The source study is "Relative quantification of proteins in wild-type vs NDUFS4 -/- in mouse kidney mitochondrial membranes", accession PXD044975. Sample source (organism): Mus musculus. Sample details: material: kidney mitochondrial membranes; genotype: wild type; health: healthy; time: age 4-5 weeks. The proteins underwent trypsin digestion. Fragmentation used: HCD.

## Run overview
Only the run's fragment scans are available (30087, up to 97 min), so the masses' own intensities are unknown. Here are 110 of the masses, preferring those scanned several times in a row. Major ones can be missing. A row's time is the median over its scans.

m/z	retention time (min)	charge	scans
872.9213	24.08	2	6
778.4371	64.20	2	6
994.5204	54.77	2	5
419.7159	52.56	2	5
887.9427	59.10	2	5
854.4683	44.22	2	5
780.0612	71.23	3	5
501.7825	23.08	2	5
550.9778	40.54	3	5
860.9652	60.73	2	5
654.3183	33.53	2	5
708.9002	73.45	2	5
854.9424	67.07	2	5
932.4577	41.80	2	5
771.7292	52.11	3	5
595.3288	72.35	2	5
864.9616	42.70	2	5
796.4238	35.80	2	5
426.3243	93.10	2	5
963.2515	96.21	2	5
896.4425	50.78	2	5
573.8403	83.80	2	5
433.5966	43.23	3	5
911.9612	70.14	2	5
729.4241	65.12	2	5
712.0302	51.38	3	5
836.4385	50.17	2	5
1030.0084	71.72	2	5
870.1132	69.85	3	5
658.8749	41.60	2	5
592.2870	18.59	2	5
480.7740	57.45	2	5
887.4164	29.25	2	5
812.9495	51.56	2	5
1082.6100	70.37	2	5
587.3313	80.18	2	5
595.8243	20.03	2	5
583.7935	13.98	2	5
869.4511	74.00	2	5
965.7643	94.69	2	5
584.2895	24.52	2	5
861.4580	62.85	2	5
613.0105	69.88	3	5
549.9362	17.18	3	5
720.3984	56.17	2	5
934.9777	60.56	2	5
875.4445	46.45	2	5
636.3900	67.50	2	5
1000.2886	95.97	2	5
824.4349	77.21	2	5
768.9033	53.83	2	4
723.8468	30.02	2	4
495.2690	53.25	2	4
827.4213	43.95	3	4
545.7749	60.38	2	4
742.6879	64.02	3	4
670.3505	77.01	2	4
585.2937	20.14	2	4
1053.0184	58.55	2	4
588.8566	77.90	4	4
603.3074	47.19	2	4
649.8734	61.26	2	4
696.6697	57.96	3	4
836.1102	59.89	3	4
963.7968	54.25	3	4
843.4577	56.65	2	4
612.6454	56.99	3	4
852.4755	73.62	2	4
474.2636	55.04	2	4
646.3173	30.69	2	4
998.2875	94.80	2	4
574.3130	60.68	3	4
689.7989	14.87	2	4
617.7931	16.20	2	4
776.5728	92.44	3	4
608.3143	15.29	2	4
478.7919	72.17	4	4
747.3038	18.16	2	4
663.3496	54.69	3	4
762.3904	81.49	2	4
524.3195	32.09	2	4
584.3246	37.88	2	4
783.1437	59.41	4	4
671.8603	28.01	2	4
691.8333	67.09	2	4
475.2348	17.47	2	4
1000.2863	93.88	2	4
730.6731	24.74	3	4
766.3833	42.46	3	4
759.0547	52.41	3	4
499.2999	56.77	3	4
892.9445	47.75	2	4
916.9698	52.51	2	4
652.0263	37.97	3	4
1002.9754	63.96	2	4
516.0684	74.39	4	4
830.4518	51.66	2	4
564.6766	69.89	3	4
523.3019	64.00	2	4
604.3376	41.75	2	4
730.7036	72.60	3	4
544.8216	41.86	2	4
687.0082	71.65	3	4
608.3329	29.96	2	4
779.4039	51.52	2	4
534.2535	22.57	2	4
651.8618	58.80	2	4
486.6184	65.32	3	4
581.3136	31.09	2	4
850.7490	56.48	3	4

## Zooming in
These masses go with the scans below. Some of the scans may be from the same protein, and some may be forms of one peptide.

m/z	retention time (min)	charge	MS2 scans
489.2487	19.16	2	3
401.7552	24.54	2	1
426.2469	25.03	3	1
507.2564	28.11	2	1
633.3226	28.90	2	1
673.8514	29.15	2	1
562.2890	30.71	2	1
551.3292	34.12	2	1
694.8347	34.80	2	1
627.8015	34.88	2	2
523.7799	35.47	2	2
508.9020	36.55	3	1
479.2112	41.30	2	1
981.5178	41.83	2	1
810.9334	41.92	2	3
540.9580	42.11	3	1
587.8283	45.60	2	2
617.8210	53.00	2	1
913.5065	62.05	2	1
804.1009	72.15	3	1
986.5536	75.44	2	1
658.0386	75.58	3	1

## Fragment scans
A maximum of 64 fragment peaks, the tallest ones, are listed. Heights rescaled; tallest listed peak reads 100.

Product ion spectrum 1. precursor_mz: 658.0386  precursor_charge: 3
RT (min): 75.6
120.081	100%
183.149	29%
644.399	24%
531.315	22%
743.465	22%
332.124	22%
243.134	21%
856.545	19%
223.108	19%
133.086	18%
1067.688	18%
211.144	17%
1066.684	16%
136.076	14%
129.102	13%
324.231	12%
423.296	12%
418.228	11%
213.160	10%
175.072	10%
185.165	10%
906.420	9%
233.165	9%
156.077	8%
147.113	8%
Proposed sequence: DSFLETNVPLLVLIEAAK
Confidence in the match: 0.90
Other possibilities: none in contention
Protein: Catenin alpha-1 (Ctnna1, P26231) (or a close relative)
What each peak is: y1 = 147.11, y4 = 418.23, y5 = 531.32, y6 = 644.40, y7 = 743.47, y8 = 856.55, y10 = 1066.68, b8 = 906.42, y1-18 = 129.10, b3-18 = 332.12, a2 = 175.07, internal-PL-28 = 183.15, internal-LV-28 = 185.17, internal-PL = 211.14, internal-LV = 213.16, internal-LE = 243.13, internal-PLL = 324.23, internal-VPLL = 423.30, immonium F = 120.08, y10 isotope = 1067.69

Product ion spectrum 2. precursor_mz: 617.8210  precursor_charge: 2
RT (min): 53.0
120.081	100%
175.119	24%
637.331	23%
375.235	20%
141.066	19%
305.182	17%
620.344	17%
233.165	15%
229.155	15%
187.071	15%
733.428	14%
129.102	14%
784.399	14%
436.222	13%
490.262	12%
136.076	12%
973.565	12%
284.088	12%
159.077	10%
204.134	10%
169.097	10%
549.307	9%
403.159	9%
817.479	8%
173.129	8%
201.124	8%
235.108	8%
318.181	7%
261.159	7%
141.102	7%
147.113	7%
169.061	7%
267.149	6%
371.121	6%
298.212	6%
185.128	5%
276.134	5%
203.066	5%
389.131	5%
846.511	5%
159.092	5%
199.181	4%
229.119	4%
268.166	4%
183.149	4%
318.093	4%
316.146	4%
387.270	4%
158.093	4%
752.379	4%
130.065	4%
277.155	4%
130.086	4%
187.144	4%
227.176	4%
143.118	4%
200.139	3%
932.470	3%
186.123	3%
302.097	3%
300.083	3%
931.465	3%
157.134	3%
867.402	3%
Proposed sequence: ADSDLLALMTGK
Confidence in the match: 0.98
Other possibilities: none in contention
Protein: Sterol carrier protein 2 (Scp2, P32020)
What each peak is: y1 = 147.11, y2 = 204.13, y3 = 305.18, y4 = 436.22, y5 = 549.31, y6 = 620.34, y7 = 733.43, y8 = 846.51, b2 = 187.07, b4 = 389.13, y1-18 = 129.10, y1-17 = 130.09, y2-18 = 186.12, b2-18 = 169.06, b4-18 = 371.12, a2 = 159.08, internal-LLA = 298.21, internal-DSD-18 = 300.08, internal-DSD = 318.09

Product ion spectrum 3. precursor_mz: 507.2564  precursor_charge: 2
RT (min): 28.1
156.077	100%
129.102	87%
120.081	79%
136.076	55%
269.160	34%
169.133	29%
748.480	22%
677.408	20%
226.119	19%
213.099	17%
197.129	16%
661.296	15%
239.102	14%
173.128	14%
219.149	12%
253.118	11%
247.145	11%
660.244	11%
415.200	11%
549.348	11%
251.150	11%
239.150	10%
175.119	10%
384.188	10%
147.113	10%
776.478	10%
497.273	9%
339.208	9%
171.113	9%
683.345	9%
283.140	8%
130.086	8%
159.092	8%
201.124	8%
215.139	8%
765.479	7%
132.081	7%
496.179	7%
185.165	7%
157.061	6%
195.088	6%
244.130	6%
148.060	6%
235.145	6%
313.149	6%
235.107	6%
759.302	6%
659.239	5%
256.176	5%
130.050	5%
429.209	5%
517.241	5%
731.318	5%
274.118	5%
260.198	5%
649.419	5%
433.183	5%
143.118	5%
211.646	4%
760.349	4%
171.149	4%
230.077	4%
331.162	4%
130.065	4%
Proposed sequence: SDKWIDIH
Confidence in the match: 0.98
Other possibilities: none in contention
Protein: Methylmalonate-semialdehyde/malonate-semialdehyde dehydrogenase [acylating], mitochondrial (Aldh6a1, Q9EQ20)
What each peak is: y1 = 156.08, y2 = 269.16, y3 = 384.19, y4 = 497.27, y5 = 683.35, b3 = 331.16, b4 = 517.24, y2-18 = 251.15, b3-18 = 313.15, internal-WID = 415.20, immonium W = 159.09

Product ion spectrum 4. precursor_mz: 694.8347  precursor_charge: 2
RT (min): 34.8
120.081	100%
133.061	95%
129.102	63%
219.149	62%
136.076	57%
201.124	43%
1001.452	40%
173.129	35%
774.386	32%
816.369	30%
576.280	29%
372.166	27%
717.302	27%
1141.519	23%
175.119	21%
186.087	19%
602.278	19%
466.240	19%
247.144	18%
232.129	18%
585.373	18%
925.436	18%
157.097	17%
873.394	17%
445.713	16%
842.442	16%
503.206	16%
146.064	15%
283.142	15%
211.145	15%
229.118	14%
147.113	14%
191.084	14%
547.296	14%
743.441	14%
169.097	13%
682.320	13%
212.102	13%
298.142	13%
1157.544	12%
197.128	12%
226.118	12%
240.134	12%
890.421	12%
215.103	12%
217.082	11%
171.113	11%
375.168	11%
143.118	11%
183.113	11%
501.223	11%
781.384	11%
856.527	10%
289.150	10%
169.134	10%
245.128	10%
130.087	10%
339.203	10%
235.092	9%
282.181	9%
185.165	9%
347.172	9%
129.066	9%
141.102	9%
Proposed sequence: YAHMVDVGQVGVN
Confidence in the match: 0.99
Other possibilities: none in contention
Protein: Methylmalonate-semialdehyde/malonate-semialdehyde dehydrogenase [acylating], mitochondrial (Aldh6a1, Q9EQ20)
What each peak is: y1 = 133.06, y2 = 232.13, y3 = 289.15, b3 = 372.17, b4 = 503.21, b5 = 602.28, b6 = 717.30, b7 = 816.37, b8 = 873.39, b9 = 1001.45, b9^2+ = 501.22, b11 = 1157.54, y2-17 = 215.10, immonium Y = 136.08

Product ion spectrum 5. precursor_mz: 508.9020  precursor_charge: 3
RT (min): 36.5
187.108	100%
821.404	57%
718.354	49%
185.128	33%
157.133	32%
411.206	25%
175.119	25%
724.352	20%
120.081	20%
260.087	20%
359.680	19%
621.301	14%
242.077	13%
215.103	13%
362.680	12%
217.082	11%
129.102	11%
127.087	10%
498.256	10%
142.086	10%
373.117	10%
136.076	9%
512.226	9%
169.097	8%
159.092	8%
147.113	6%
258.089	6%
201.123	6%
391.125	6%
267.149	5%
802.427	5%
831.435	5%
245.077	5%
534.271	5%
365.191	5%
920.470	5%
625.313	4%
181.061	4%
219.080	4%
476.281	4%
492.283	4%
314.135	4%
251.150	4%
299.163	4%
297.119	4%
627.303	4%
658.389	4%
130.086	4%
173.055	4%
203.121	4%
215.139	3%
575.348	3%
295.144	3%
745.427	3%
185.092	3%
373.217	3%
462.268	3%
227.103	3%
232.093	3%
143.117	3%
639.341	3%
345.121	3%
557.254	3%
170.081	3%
Proposed sequence: DVDGSMVPPEWHR
Confidence in the match: 0.99
Other possibilities: none in contention
Protein: NADH dehydrogenase [ubiquinone] 1 alpha subcomplex subunit 12 (Ndufa12, Q7TMF3)
What each peak is: y1 = 175.12, y3 = 498.26, y4 = 627.30, y5 = 724.35, y5^2+ = 362.68, y6 = 821.40, y6^2+ = 411.21, y7 = 920.47, b2 = 215.10, a2 = 187.11, internal-DGS-18 = 242.08, internal-DGS = 260.09, internal-DGSM = 391.13, immonium W = 159.09

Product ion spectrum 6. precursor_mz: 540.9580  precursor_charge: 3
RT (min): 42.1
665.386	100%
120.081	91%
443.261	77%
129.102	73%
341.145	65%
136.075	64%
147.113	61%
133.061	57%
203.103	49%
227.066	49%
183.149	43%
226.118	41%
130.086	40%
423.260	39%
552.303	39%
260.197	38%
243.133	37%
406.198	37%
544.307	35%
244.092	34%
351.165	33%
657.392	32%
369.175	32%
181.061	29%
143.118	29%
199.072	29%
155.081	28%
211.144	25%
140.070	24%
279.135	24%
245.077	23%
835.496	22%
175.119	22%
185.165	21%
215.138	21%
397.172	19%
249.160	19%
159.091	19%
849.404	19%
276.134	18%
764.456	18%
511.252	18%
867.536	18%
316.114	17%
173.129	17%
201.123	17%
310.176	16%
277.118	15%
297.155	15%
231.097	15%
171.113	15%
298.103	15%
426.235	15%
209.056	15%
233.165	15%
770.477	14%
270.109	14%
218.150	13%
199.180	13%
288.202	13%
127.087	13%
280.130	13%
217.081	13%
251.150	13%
Proposed sequence: DQPGADLGPLITPQAK
Confidence in the match: 0.99
Other possibilities: none in contention
Protein: Methylmalonate-semialdehyde/malonate-semialdehyde dehydrogenase [acylating], mitochondrial (Aldh6a1, Q9EQ20)
What each peak is: y1 = 147.11, y2 = 218.15, y4 = 443.26, y5 = 544.31, y6 = 657.39, y7 = 770.48, y8 = 867.54, b2 = 244.09, b3 = 341.15, y1-18 = 129.10, y1-17 = 130.09, y2-17 = 201.12, y4-17 = 426.24, b2-17 = 227.07, internal-PGA = 226.12, internal-PQA = 297.16, internal-PGADLG = 511.25

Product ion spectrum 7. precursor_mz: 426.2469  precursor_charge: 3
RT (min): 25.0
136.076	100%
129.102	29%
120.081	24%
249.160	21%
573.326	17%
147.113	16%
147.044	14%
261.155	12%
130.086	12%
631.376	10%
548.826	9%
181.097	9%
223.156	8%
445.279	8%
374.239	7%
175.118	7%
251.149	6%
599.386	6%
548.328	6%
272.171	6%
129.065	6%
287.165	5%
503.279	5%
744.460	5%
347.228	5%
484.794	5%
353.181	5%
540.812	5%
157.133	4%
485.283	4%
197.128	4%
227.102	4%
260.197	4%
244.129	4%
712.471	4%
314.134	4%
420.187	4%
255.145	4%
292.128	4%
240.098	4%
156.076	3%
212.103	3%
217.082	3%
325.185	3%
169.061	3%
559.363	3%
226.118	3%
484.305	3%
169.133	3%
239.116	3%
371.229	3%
Proposed sequence: YQQLIKENLK
Confidence in the match: 0.99
Other possibilities: none in contention
Protein: Methylmalonate-semialdehyde/malonate-semialdehyde dehydrogenase [acylating], mitochondrial (Aldh6a1, Q9EQ20)
What each peak is: y1 = 147.11, y2 = 260.20, y3 = 374.24, y4 = 503.28, y5 = 631.38, y6 = 744.46, b2 = 292.13, b3 = 420.19, y1-18 = 129.10, y1-17 = 130.09, y8-17^2+ = 484.79, y9-18^2+ = 548.33, y9-17^2+ = 548.83, internal-IKE = 371.23, immonium Y = 136.08

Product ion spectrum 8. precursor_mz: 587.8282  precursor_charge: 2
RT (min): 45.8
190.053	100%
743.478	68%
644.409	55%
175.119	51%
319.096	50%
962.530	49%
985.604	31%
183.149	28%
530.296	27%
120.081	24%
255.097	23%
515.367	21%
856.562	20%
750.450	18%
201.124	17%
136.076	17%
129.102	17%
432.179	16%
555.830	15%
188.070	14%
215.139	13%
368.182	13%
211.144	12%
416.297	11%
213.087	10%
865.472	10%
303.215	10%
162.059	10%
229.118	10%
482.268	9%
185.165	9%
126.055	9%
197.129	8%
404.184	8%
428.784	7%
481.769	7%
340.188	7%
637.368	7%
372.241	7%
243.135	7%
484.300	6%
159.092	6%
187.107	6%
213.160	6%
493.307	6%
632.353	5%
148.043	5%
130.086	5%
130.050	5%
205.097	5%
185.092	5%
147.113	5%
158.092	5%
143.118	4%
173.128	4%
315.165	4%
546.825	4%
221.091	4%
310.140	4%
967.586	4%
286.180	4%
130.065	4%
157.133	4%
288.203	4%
Proposed sequence: (+42.01)-M(+15.99)ELVEVLKR
Confidence in the match: 0.99
Other possibilities: none in contention
Protein: NADH dehydrogenase [ubiquinone] 1 alpha subcomplex subunit 12 (Ndufa12, Q7TMF3)
What each peak is: y1 = 175.12, y2 = 303.22, y3 = 416.30, y4 = 515.37, y5 = 644.41, y6 = 743.48, y6^2+ = 372.24, y7 = 856.56, y7^2+ = 428.78, y8 = 985.60, y8^2+ = 493.31, b1 = 190.05, b2 = 319.10, b3 = 432.18, y1-17 = 158.09, y8-18 = 967.59, y8-18^2+ = 484.30, b2-64 = 255.10, b3-64 = 368.18, a1 = 162.06, a3 = 404.18, parent-64^2+ = 555.83, internal-LV-28 = 185.17, internal-VE-28 = 201.12, internal-LV = 213.16, internal-EL-28 = 215.14, internal-VE = 229.12, internal-EL = 243.14

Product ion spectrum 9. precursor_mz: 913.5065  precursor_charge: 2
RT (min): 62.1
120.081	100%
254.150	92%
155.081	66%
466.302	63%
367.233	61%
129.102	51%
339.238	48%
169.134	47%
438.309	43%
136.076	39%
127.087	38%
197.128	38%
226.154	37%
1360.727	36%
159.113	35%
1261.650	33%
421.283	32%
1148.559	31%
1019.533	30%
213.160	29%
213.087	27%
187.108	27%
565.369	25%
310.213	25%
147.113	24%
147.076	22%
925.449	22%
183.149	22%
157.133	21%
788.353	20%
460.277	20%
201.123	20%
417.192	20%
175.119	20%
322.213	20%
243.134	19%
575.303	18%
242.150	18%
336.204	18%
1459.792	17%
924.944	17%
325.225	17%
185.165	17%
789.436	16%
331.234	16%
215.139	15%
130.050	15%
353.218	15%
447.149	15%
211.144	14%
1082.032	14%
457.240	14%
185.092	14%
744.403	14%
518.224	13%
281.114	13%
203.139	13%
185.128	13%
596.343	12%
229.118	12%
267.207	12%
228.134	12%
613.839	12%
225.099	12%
Proposed sequence: GPVLVVLETETLDEAIK
Confidence in the match: 0.90
Other possibilities: none in contention
Protein: Methylmalonate-semialdehyde/malonate-semialdehyde dehydrogenase [acylating], mitochondrial (Aldh6a1, Q9EQ20)
What each peak is: y1 = 147.11, y3 = 331.23, y4 = 460.28, y5 = 575.30, y7 = 789.44, y9 = 1019.53, y10 = 1148.56, y11 = 1261.65, y12 = 1360.73, y13 = 1459.79, b2 = 155.08, b3 = 254.15, b4 = 367.23, b5 = 466.30, b6 = 565.37, y1-18 = 129.10, a2 = 127.09, a3 = 226.15, a4 = 339.24, a5 = 438.31, internal-PVL = 310.21

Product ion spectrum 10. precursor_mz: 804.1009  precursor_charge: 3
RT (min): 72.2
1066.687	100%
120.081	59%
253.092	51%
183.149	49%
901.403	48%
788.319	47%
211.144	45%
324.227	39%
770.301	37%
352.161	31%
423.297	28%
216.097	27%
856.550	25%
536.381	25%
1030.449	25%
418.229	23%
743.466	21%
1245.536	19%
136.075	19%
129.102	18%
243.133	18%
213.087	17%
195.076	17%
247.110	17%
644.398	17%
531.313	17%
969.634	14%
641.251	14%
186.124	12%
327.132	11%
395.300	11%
Compared with scan 1, this peptide measures about 438.19 Da heavier. Recurring here: that scan's y4, y5, y6, y7, y8 and y10.
Proposed sequence: DHVSDSFLETNVPLLVLIEAAK
Confidence in the match: 0.99
Other possibilities: none in contention
Protein: Catenin alpha-1 (Ctnna1, P26231)
What each peak is: y4 = 418.23, y5 = 531.31, y6 = 644.40, y7 = 743.47, y8 = 856.55, y9 = 969.63, y10 = 1066.69, b2 = 253.09, b3 = 352.16, b6 = 641.25, b7 = 788.32, b8 = 901.40, b9 = 1030.45, b11 = 1245.54, y1-18 = 129.10, internal-PL-28 = 183.15, internal-PL = 211.14, internal-TN = 216.10, internal-LE = 243.13, internal-PLL = 324.23, internal-VPLL = 423.30, internal-PLLVL = 536.38, immonium F = 120.08

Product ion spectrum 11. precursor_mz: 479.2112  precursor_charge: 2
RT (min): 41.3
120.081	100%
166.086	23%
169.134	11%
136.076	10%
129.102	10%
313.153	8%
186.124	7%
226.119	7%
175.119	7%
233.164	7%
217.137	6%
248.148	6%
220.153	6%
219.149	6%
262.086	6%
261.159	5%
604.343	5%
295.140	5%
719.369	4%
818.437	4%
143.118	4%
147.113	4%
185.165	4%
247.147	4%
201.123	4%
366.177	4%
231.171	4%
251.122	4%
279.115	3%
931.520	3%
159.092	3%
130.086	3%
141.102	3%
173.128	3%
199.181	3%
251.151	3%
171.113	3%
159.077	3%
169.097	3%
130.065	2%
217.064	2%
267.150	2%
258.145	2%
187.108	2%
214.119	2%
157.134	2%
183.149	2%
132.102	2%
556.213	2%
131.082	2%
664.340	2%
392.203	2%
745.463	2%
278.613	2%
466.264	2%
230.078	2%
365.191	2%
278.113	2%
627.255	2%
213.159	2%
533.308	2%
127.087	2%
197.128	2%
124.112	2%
Proposed sequence: M(+15.99)NPQSAFF
Confidence in the match: 0.30
Other possibilities: none of these [0.70]
Protein: Sterol carrier protein 2 (Scp2, P32020), if the peptide is right
What each peak is: y1 = 166.09, y2 = 313.15, b2 = 262.09, b3-64 = 295.14, b5-18 = 556.21, b6-18 = 627.26, immonium F = 120.08

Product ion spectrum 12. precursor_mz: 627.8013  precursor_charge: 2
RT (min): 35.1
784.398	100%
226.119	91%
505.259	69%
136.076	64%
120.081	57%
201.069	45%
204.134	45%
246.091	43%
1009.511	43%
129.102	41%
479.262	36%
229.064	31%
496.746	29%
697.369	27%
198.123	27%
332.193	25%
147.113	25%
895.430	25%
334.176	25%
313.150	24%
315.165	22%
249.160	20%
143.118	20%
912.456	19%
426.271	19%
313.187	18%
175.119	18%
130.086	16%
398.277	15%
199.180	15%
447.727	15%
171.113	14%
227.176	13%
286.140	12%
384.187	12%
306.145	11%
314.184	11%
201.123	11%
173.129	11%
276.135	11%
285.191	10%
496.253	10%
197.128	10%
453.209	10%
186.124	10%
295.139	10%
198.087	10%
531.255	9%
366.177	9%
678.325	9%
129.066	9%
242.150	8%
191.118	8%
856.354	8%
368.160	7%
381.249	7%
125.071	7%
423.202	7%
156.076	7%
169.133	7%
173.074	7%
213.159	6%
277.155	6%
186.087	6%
Proposed sequence: MNPQSAFFQGK
Confidence in the match: 0.99
Other possibilities: none in contention
Protein: Sterol carrier protein 2 (Scp2, P32020)
What each peak is: y1 = 147.11, y2 = 204.13, y3 = 332.19, y4 = 479.26, y6 = 697.37, y7 = 784.40, y8 = 912.46, y9 = 1009.51, y9^2+ = 505.26, b2 = 246.09, y1-18 = 129.10, y1-17 = 130.09, y2-18 = 186.12, y3-18 = 314.18, y3-17 = 315.17, y7-17^2+ = 384.19, y8-17 = 895.43, y8-18^2+ = 447.73, y9-18^2+ = 496.25, y9-17^2+ = 496.75, b2-17 = 229.06, internal-QG = 186.09, internal-PQ-28 = 198.12, internal-PQ = 226.12, internal-FQ = 276.14, internal-PQS-18 = 295.14, internal-SAF = 306.15, internal-PQS = 313.15, internal-FFQ = 423.20, internal-PQSAF = 531.26, internal-PQSAFF = 678.33, immonium F = 120.08

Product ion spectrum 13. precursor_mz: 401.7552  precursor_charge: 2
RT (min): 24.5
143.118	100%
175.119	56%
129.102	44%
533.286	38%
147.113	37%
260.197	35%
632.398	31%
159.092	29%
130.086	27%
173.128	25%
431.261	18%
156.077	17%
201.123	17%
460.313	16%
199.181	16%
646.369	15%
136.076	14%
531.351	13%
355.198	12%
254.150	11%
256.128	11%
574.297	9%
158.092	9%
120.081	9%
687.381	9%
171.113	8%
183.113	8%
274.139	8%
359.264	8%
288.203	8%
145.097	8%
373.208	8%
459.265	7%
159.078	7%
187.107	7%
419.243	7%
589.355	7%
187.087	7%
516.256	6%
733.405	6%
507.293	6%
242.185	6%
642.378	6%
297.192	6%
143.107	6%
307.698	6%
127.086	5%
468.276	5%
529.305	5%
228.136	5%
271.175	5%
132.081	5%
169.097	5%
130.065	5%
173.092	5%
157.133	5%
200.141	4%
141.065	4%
Proposed sequence: GLTATVLK
Confidence in the match: 0.99
Other possibilities: none in contention
Protein: Tricarboxylate transport protein, mitochondrial (Slc25a1, Q8JZU2)
What each peak is: y1 = 147.11, y2 = 260.20, y3 = 359.26, y4 = 460.31, y5 = 531.35, y6 = 632.40, b2 = 171.11, y1-18 = 129.10, y1-17 = 130.09, y2-18 = 242.19, y6-18^2+ = 307.70, b3-18 = 254.15, a2 = 143.12, internal-TAT-18 = 256.13, internal-TAT = 274.14, internal-TATV = 373.21

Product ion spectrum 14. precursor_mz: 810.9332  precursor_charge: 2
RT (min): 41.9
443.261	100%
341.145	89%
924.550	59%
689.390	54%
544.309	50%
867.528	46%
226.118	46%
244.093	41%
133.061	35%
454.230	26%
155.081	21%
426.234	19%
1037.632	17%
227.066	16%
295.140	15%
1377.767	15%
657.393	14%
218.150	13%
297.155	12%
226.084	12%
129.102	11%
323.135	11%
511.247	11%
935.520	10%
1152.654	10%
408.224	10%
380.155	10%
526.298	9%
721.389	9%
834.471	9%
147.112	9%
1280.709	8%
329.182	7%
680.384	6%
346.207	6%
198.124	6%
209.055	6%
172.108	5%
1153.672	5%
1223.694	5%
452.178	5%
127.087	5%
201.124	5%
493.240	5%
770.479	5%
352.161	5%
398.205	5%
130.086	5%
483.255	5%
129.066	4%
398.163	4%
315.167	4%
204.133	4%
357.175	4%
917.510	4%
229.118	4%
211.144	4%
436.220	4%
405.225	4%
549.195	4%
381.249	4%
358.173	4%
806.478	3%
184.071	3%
The same neutral mass as scan 6, in a different charge state and at about the same time. Shared peaks include that scan's b3, y1, y2, y4, y5, y6, y7 and y8.
Proposed sequence: DQPGADLGPLITPQAK
Confidence in the match: 0.99
Other possibilities: none in contention
Protein: Methylmalonate-semialdehyde/malonate-semialdehyde dehydrogenase [acylating], mitochondrial (Aldh6a1, Q9EQ20)
What each peak is: y1 = 147.11, y2 = 218.15, y3 = 346.21, y4 = 443.26, y5 = 544.31, y6 = 657.39, y7 = 770.48, y8 = 867.53, y9 = 924.55, y10 = 1037.63, y11 = 1152.65, y12 = 1223.69, y13 = 1280.71, y14 = 1377.77, y14^2+ = 689.39, b2 = 244.09, b3 = 341.15, b4 = 398.16, y1-18 = 129.10, y1-17 = 130.09, y2-17 = 201.12, y3-17 = 329.18, y4-17 = 426.23, y5-18 = 526.30, y14-18^2+ = 680.38, b2-18 = 226.08, b2-17 = 227.07, b3-18 = 323.14, b4-18 = 380.16, b5-17 = 452.18, internal-PG-28 = 127.09, internal-GA = 129.07, internal-PG = 155.08, internal-QP-28 = 198.12, internal-PL = 211.14, internal-QP = 226.12, internal-DL = 229.12, internal-PQA = 297.16, internal-GADL = 357.18, internal-LGPL = 381.25, internal-TPQA = 398.21, internal-PGADL = 454.23, internal-PGADLG = 511.25

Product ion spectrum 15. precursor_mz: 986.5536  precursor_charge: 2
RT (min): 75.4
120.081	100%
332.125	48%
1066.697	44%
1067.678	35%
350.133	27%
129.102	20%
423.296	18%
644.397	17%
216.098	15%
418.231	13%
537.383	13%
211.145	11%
Same neutral mass as scan 1, in a different charge state and at about the same time. Shared peaks include that scan's y4, y6 and y10.
Proposed sequence: DSFLETNVPLLVLIEAAK
Confidence in the match: 0.60
Other possibilities: none of these [0.40]
Protein: Catenin alpha-1 (Ctnna1, P26231) (or a close relative), if the peptide is right
What each peak is: y4 = 418.23, y6 = 644.40, y10 = 1066.70, b3 = 350.13, y1-18 = 129.10, b3-18 = 332.13, internal-PL = 211.15, internal-TN = 216.10, internal-VPLL = 423.30, immonium F = 120.08

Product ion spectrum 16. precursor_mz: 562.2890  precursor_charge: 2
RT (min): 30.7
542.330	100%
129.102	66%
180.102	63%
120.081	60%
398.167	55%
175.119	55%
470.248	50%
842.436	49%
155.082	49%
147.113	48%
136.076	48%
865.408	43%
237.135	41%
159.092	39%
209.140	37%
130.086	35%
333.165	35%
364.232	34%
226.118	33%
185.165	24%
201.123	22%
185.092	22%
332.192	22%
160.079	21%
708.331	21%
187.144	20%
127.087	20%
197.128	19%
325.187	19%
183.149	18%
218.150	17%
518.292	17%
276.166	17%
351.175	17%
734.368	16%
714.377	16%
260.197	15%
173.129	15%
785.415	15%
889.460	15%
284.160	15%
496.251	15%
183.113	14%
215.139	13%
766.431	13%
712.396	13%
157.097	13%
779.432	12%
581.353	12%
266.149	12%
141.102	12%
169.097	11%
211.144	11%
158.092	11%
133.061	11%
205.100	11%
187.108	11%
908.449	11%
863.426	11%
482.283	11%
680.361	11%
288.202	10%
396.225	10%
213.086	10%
Proposed sequence: (+42.01)-AAPGAGDPLNAK
Confidence in the match: 0.99
Other possibilities: none in contention
Protein: Cytochrome c oxidase assembly factor 3 homolog, mitochondrial (Coa3, Q9D2R6)
What each peak is: y1 = 147.11, y2 = 218.15, y3 = 332.19, y5 = 542.33, y7 = 714.38, y8 = 785.42, y9 = 842.44, y10^2+ = 470.25, b2 = 185.09, y1-18 = 129.10, y1-17 = 130.09, y2-17 = 201.12, a2 = 157.10, internal-APG = 226.12, internal-PLN = 325.19, internal-PLNA = 396.23, internal-PGAGD = 398.17

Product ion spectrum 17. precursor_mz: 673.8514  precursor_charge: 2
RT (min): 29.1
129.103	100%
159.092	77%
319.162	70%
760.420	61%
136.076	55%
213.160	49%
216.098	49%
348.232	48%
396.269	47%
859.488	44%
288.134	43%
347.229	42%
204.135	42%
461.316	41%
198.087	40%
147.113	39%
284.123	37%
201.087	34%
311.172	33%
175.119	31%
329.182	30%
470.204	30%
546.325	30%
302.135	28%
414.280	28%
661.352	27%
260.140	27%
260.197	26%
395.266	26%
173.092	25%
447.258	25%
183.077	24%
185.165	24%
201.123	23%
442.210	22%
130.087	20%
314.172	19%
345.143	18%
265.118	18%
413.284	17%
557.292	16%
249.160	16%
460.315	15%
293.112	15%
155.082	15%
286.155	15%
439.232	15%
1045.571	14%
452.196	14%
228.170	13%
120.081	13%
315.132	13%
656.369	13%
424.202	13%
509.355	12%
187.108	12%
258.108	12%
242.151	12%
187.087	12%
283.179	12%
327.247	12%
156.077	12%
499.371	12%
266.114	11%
Proposed sequence: EATWVVDVKN(+0.98)GK
Confidence in the match: 0.99
Other possibilities: none in contention
Protein: Sterol carrier protein 2 (Scp2, P32020)
What each peak is: y1 = 147.11, y2 = 204.14, y3 = 319.16, y4 = 447.26, y5 = 546.33, y6 = 661.35, y7 = 760.42, y8 = 859.49, y9 = 1045.57, b2 = 201.09, b3 = 302.14, y1-18 = 129.10, y1-17 = 130.09, y2-17 = 187.11, b2-18 = 183.08, b3-18 = 284.12, b4-18 = 470.20, a2 = 173.09, internal-VVD = 314.17, immonium W = 159.09

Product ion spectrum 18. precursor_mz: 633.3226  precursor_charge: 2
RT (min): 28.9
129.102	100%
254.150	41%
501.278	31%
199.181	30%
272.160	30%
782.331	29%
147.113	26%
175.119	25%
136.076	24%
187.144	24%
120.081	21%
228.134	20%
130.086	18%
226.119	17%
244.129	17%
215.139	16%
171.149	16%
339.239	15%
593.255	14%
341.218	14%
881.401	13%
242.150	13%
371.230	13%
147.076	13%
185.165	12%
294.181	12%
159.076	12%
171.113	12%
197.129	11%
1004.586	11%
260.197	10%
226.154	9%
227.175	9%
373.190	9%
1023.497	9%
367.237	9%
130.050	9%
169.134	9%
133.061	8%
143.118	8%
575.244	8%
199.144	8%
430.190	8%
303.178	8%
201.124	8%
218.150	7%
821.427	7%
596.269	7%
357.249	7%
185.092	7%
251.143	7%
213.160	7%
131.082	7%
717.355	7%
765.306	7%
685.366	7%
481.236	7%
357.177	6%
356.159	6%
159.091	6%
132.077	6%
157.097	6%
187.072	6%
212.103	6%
Proposed sequence: IGTLVGEDKYGN
Confidence in the match: 0.99
Other possibilities: none in contention
Protein: NADH dehydrogenase [ubiquinone] 1 alpha subcomplex subunit 12 (Ndufa12, Q7TMF3)
What each peak is: y1 = 133.06, y4 = 481.24, y5 = 596.27, y7 = 782.33, y8 = 881.40, b2 = 171.11, b3 = 272.16, y7-17 = 765.31, b3-18 = 254.15, b4-18 = 367.24, a2 = 143.12, internal-GTLV = 371.23, internal-GEDK = 430.19, immonium Y = 136.08

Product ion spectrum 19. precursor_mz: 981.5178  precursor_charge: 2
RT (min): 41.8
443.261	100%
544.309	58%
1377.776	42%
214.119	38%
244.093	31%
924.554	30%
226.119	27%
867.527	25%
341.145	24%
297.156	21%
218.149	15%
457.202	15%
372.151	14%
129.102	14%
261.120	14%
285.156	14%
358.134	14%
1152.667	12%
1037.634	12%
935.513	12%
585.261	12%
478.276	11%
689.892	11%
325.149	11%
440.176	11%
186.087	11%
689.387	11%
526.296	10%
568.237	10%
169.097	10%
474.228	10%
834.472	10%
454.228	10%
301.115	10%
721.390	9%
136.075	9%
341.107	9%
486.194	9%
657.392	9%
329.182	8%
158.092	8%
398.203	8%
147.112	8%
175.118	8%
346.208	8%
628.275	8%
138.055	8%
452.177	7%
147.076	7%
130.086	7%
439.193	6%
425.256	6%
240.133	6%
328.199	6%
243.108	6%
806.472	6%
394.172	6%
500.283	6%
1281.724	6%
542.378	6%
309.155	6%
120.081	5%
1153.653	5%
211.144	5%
Compared with scan 6, this peptide measures about 341.17 Da heavier. Shared peaks include that scan's y1, y2, y4, y5, y6 and y8. Moved by the same mass: scan 6's b2 to 585.26 (b6 here).
Proposed sequence: VNAGDQPGADLGPLITPQAK
Confidence in the match: 0.99
Other possibilities: none in contention
Protein: Methylmalonate-semialdehyde/malonate-semialdehyde dehydrogenase [acylating], mitochondrial (Aldh6a1, Q9EQ20)
What each peak is: y1 = 147.11, y2 = 218.15, y3 = 346.21, y4 = 443.26, y5 = 544.31, y6 = 657.39, y8 = 867.53, y9 = 924.55, y10 = 1037.63, y11 = 1152.67, y14 = 1377.78, y14^2+ = 689.39, b2 = 214.12, b3 = 285.16, b5 = 457.20, b6 = 585.26, y1-18 = 129.10, y1-17 = 130.09, y3-18 = 328.20, y3-17 = 329.18, y5-18 = 526.30, b4-17 = 325.15, b5-18 = 439.19, b5-17 = 440.18, b6-17 = 568.24, internal-NA-28 = 158.09, internal-NA = 186.09, internal-PL = 211.14, internal-QP = 226.12, internal-NAG = 243.11, internal-DQ = 244.09, internal-PQA = 297.16, internal-GDQ = 301.12, internal-DQP = 341.15, internal-NAGD = 358.13, internal-AGDQ = 372.15, internal-TPQA = 398.20, internal-PGADL = 454.23, y14^2+ isotope = 689.89

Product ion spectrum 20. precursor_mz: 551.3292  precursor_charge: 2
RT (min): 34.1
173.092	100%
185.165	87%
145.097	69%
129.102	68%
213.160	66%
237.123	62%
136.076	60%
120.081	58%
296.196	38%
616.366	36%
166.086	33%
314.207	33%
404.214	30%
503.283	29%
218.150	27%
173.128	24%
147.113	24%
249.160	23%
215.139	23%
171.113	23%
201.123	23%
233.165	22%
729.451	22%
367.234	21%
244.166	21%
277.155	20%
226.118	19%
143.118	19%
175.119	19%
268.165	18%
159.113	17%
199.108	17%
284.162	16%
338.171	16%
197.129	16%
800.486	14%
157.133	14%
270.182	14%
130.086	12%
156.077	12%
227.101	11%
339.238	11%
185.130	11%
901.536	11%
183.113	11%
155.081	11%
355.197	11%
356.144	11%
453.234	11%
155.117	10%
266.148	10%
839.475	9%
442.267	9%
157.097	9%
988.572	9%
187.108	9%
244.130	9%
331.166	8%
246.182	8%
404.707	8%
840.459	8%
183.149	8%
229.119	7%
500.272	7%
Proposed sequence: LSTAILVGEAK
Confidence in the match: 0.99
Other possibilities: none in contention
Protein: Methylmalonate-semialdehyde/malonate-semialdehyde dehydrogenase [acylating], mitochondrial (Aldh6a1, Q9EQ20)
What each peak is: y1 = 147.11, y2 = 218.15, y4 = 404.21, y5 = 503.28, y6 = 616.37, y7 = 729.45, y8 = 800.49, y9 = 901.54, y10 = 988.57, b2 = 201.12, y1-18 = 129.10, y1-17 = 130.09, y9-18^2+ = 442.27, b2-18 = 183.11, b3-18 = 284.16, b4-18 = 355.20, a2 = 173.13, internal-LVG = 270.18

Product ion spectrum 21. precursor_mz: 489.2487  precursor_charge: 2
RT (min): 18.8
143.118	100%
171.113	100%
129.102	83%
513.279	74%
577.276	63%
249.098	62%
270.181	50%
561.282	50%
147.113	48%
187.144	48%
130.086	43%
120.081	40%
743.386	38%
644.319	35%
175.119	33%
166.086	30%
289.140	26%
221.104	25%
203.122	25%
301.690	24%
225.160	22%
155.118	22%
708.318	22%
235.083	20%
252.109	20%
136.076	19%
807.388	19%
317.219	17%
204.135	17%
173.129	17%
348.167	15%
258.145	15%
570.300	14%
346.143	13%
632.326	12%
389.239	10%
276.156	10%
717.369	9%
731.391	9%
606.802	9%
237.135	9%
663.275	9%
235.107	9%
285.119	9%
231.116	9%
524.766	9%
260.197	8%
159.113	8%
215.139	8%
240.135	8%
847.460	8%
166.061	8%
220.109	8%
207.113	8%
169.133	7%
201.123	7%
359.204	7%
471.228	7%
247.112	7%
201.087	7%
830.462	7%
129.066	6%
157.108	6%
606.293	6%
Proposed sequence: AVVMPTM(+15.99)GR
Confidence in the match: 0.85
Other possibilities: AVVM(+15.99)PTMGR [0.10]
Positional isomers that this scan does not fully resolve.
Protein: Methylmalonate-semialdehyde/malonate-semialdehyde dehydrogenase [acylating], mitochondrial (Aldh6a1, Q9EQ20)
What each peak is (top candidate): y1 = 175.12, y5 = 577.28, y5^2+ = 289.14, y6 = 708.32, y7 = 807.39, b2 = 171.11, b3 = 270.18, y1-18 = 157.11, y5-64 = 513.28, y6-64 = 644.32, y7-64 = 743.39, a2 = 143.12, internal-PTM(+15.99) = 346.14

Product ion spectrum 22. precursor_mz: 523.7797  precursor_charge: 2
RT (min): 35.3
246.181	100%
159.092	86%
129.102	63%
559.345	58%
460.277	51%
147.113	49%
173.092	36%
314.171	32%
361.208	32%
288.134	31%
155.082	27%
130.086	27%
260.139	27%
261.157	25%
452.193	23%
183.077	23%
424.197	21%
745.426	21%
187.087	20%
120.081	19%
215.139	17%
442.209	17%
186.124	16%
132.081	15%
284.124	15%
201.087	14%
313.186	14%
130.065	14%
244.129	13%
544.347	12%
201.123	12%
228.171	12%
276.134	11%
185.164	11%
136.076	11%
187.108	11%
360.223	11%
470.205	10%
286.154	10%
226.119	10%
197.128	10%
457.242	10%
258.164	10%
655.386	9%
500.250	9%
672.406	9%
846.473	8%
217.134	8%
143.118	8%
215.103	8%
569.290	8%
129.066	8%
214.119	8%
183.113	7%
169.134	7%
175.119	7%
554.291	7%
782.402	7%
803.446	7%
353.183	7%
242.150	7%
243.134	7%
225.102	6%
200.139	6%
Compared with scan 17, the neutral mass is about 300.14 Da lighter. Shared peaks include that scan's b2 and y1. Shifted by that mass: that scan's y5 to 246.18 (y2 here), y6 to 361.21 (y3 here), y7 to 460.28 (y4 here), y8 to 559.35 (y5 here), y9 to 745.43 (y6 here).
Proposed sequence: EATWVVDVK
Confidence in the match: 0.99
Other possibilities: none in contention
Protein: Sterol carrier protein 2 (Scp2, P32020)
What each peak is: y1 = 147.11, y2 = 246.18, y3 = 361.21, y4 = 460.28, y5 = 559.35, y6 = 745.43, y7 = 846.47, b2 = 201.09, y1-18 = 129.10, y1-17 = 130.09, y2-18 = 228.17, b2-18 = 183.08, b3-18 = 284.12, b4-18 = 470.21, a2 = 173.09, internal-VD-28 = 187.11, internal-VD = 215.10, internal-TW-28 = 260.14, internal-WV = 286.15, internal-TW = 288.13, internal-VVD = 314.17, internal-WVVD = 500.25, immonium W = 159.09
Probable second peptide in the scan: NVKDPVEIQALVNK/3 at m/z 522.97, with b2 = 214.12, y2 = 261.16, y3 = 360.22, b4 = 457.24, y5 = 544.35, b5 = 554.29, y6 = 672.41, b7 = 782.40

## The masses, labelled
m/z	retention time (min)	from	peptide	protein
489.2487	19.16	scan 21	AVVMPTM(+15.99)GR (site uncertain)	Aldh6a1
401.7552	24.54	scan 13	GLTATVLK	Slc25a1
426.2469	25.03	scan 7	YQQLIKENLK	Aldh6a1
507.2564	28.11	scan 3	SDKWIDIH	Aldh6a1
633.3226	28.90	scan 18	IGTLVGEDKYGN	Ndufa12
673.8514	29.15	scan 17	EATWVVDVKN(+0.98)GK	Scp2
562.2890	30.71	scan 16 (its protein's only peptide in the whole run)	(+42.01)-AAPGAGDPLNAK	Coa3 (rests on one peptide)
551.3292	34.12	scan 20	LSTAILVGEAK	Aldh6a1
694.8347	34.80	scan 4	YAHMVDVGQVGVN	Aldh6a1
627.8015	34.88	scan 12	MNPQSAFFQGK	Scp2
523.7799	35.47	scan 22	EATWVVDVK	Scp2
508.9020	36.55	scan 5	DVDGSMVPPEWHR	Ndufa12
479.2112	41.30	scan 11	M(+15.99)NPQSAFF (only a guess)	Scp2, if the peptide is right
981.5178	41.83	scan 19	VNAGDQPGADLGPLITPQAK	Aldh6a1
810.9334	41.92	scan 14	DQPGADLGPLITPQAK	Aldh6a1
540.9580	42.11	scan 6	DQPGADLGPLITPQAK	Aldh6a1
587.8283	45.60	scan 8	(+42.01)-M(+15.99)ELVEVLKR	Ndufa12
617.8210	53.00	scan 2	ADSDLLALMTGK	Scp2
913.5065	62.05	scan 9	GPVLVVLETETLDEAIK	Aldh6a1
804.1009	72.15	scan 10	DHVSDSFLETNVPLLVLIEAAK	Ctnna1
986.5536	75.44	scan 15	DSFLETNVPLLVLIEAAK (uncertain)	Ctnna1 (or a close relative), if the peptide is right
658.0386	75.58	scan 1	DSFLETNVPLLVLIEAAK	Ctnna1 (or a close relative)

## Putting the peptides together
- Scans 1 and 10: 2 peptides of Catenin alpha-1 (Ctnna1, P26231). These scans cover residues 388-409 of its 906 residues. 1 of the peptides could also come from a close relative. Scan 15 may belong here too.
- Scans 2, 12, 17 and 22: 4 peptides of Sterol carrier protein 2 (Scp2, P32020). These scans cover residues 471-482 and 500-522 of its 547 residues. Scan 11 may belong here too.
- Scans 3, 4, 6, 7, 9, 14, 19, 20 and 21: 8 peptides of Methylmalonate-semialdehyde/malonate-semialdehyde dehydrogenase [acylating], mitochondrial (Aldh6a1, Q9EQ20). These scans cover residues 53-60, 108-117, 320-330, 345-364, 420-436, 460-472 and 527-535 of its 535 residues.
- Scans 5, 8 and 18: 3 peptides of NADH dehydrogenase [ubiquinone] 1 alpha subcomplex subunit 12 (Ndufa12, Q7TMF3). These scans cover residues 1-9, 35-46 and 76-88 of its 145 residues.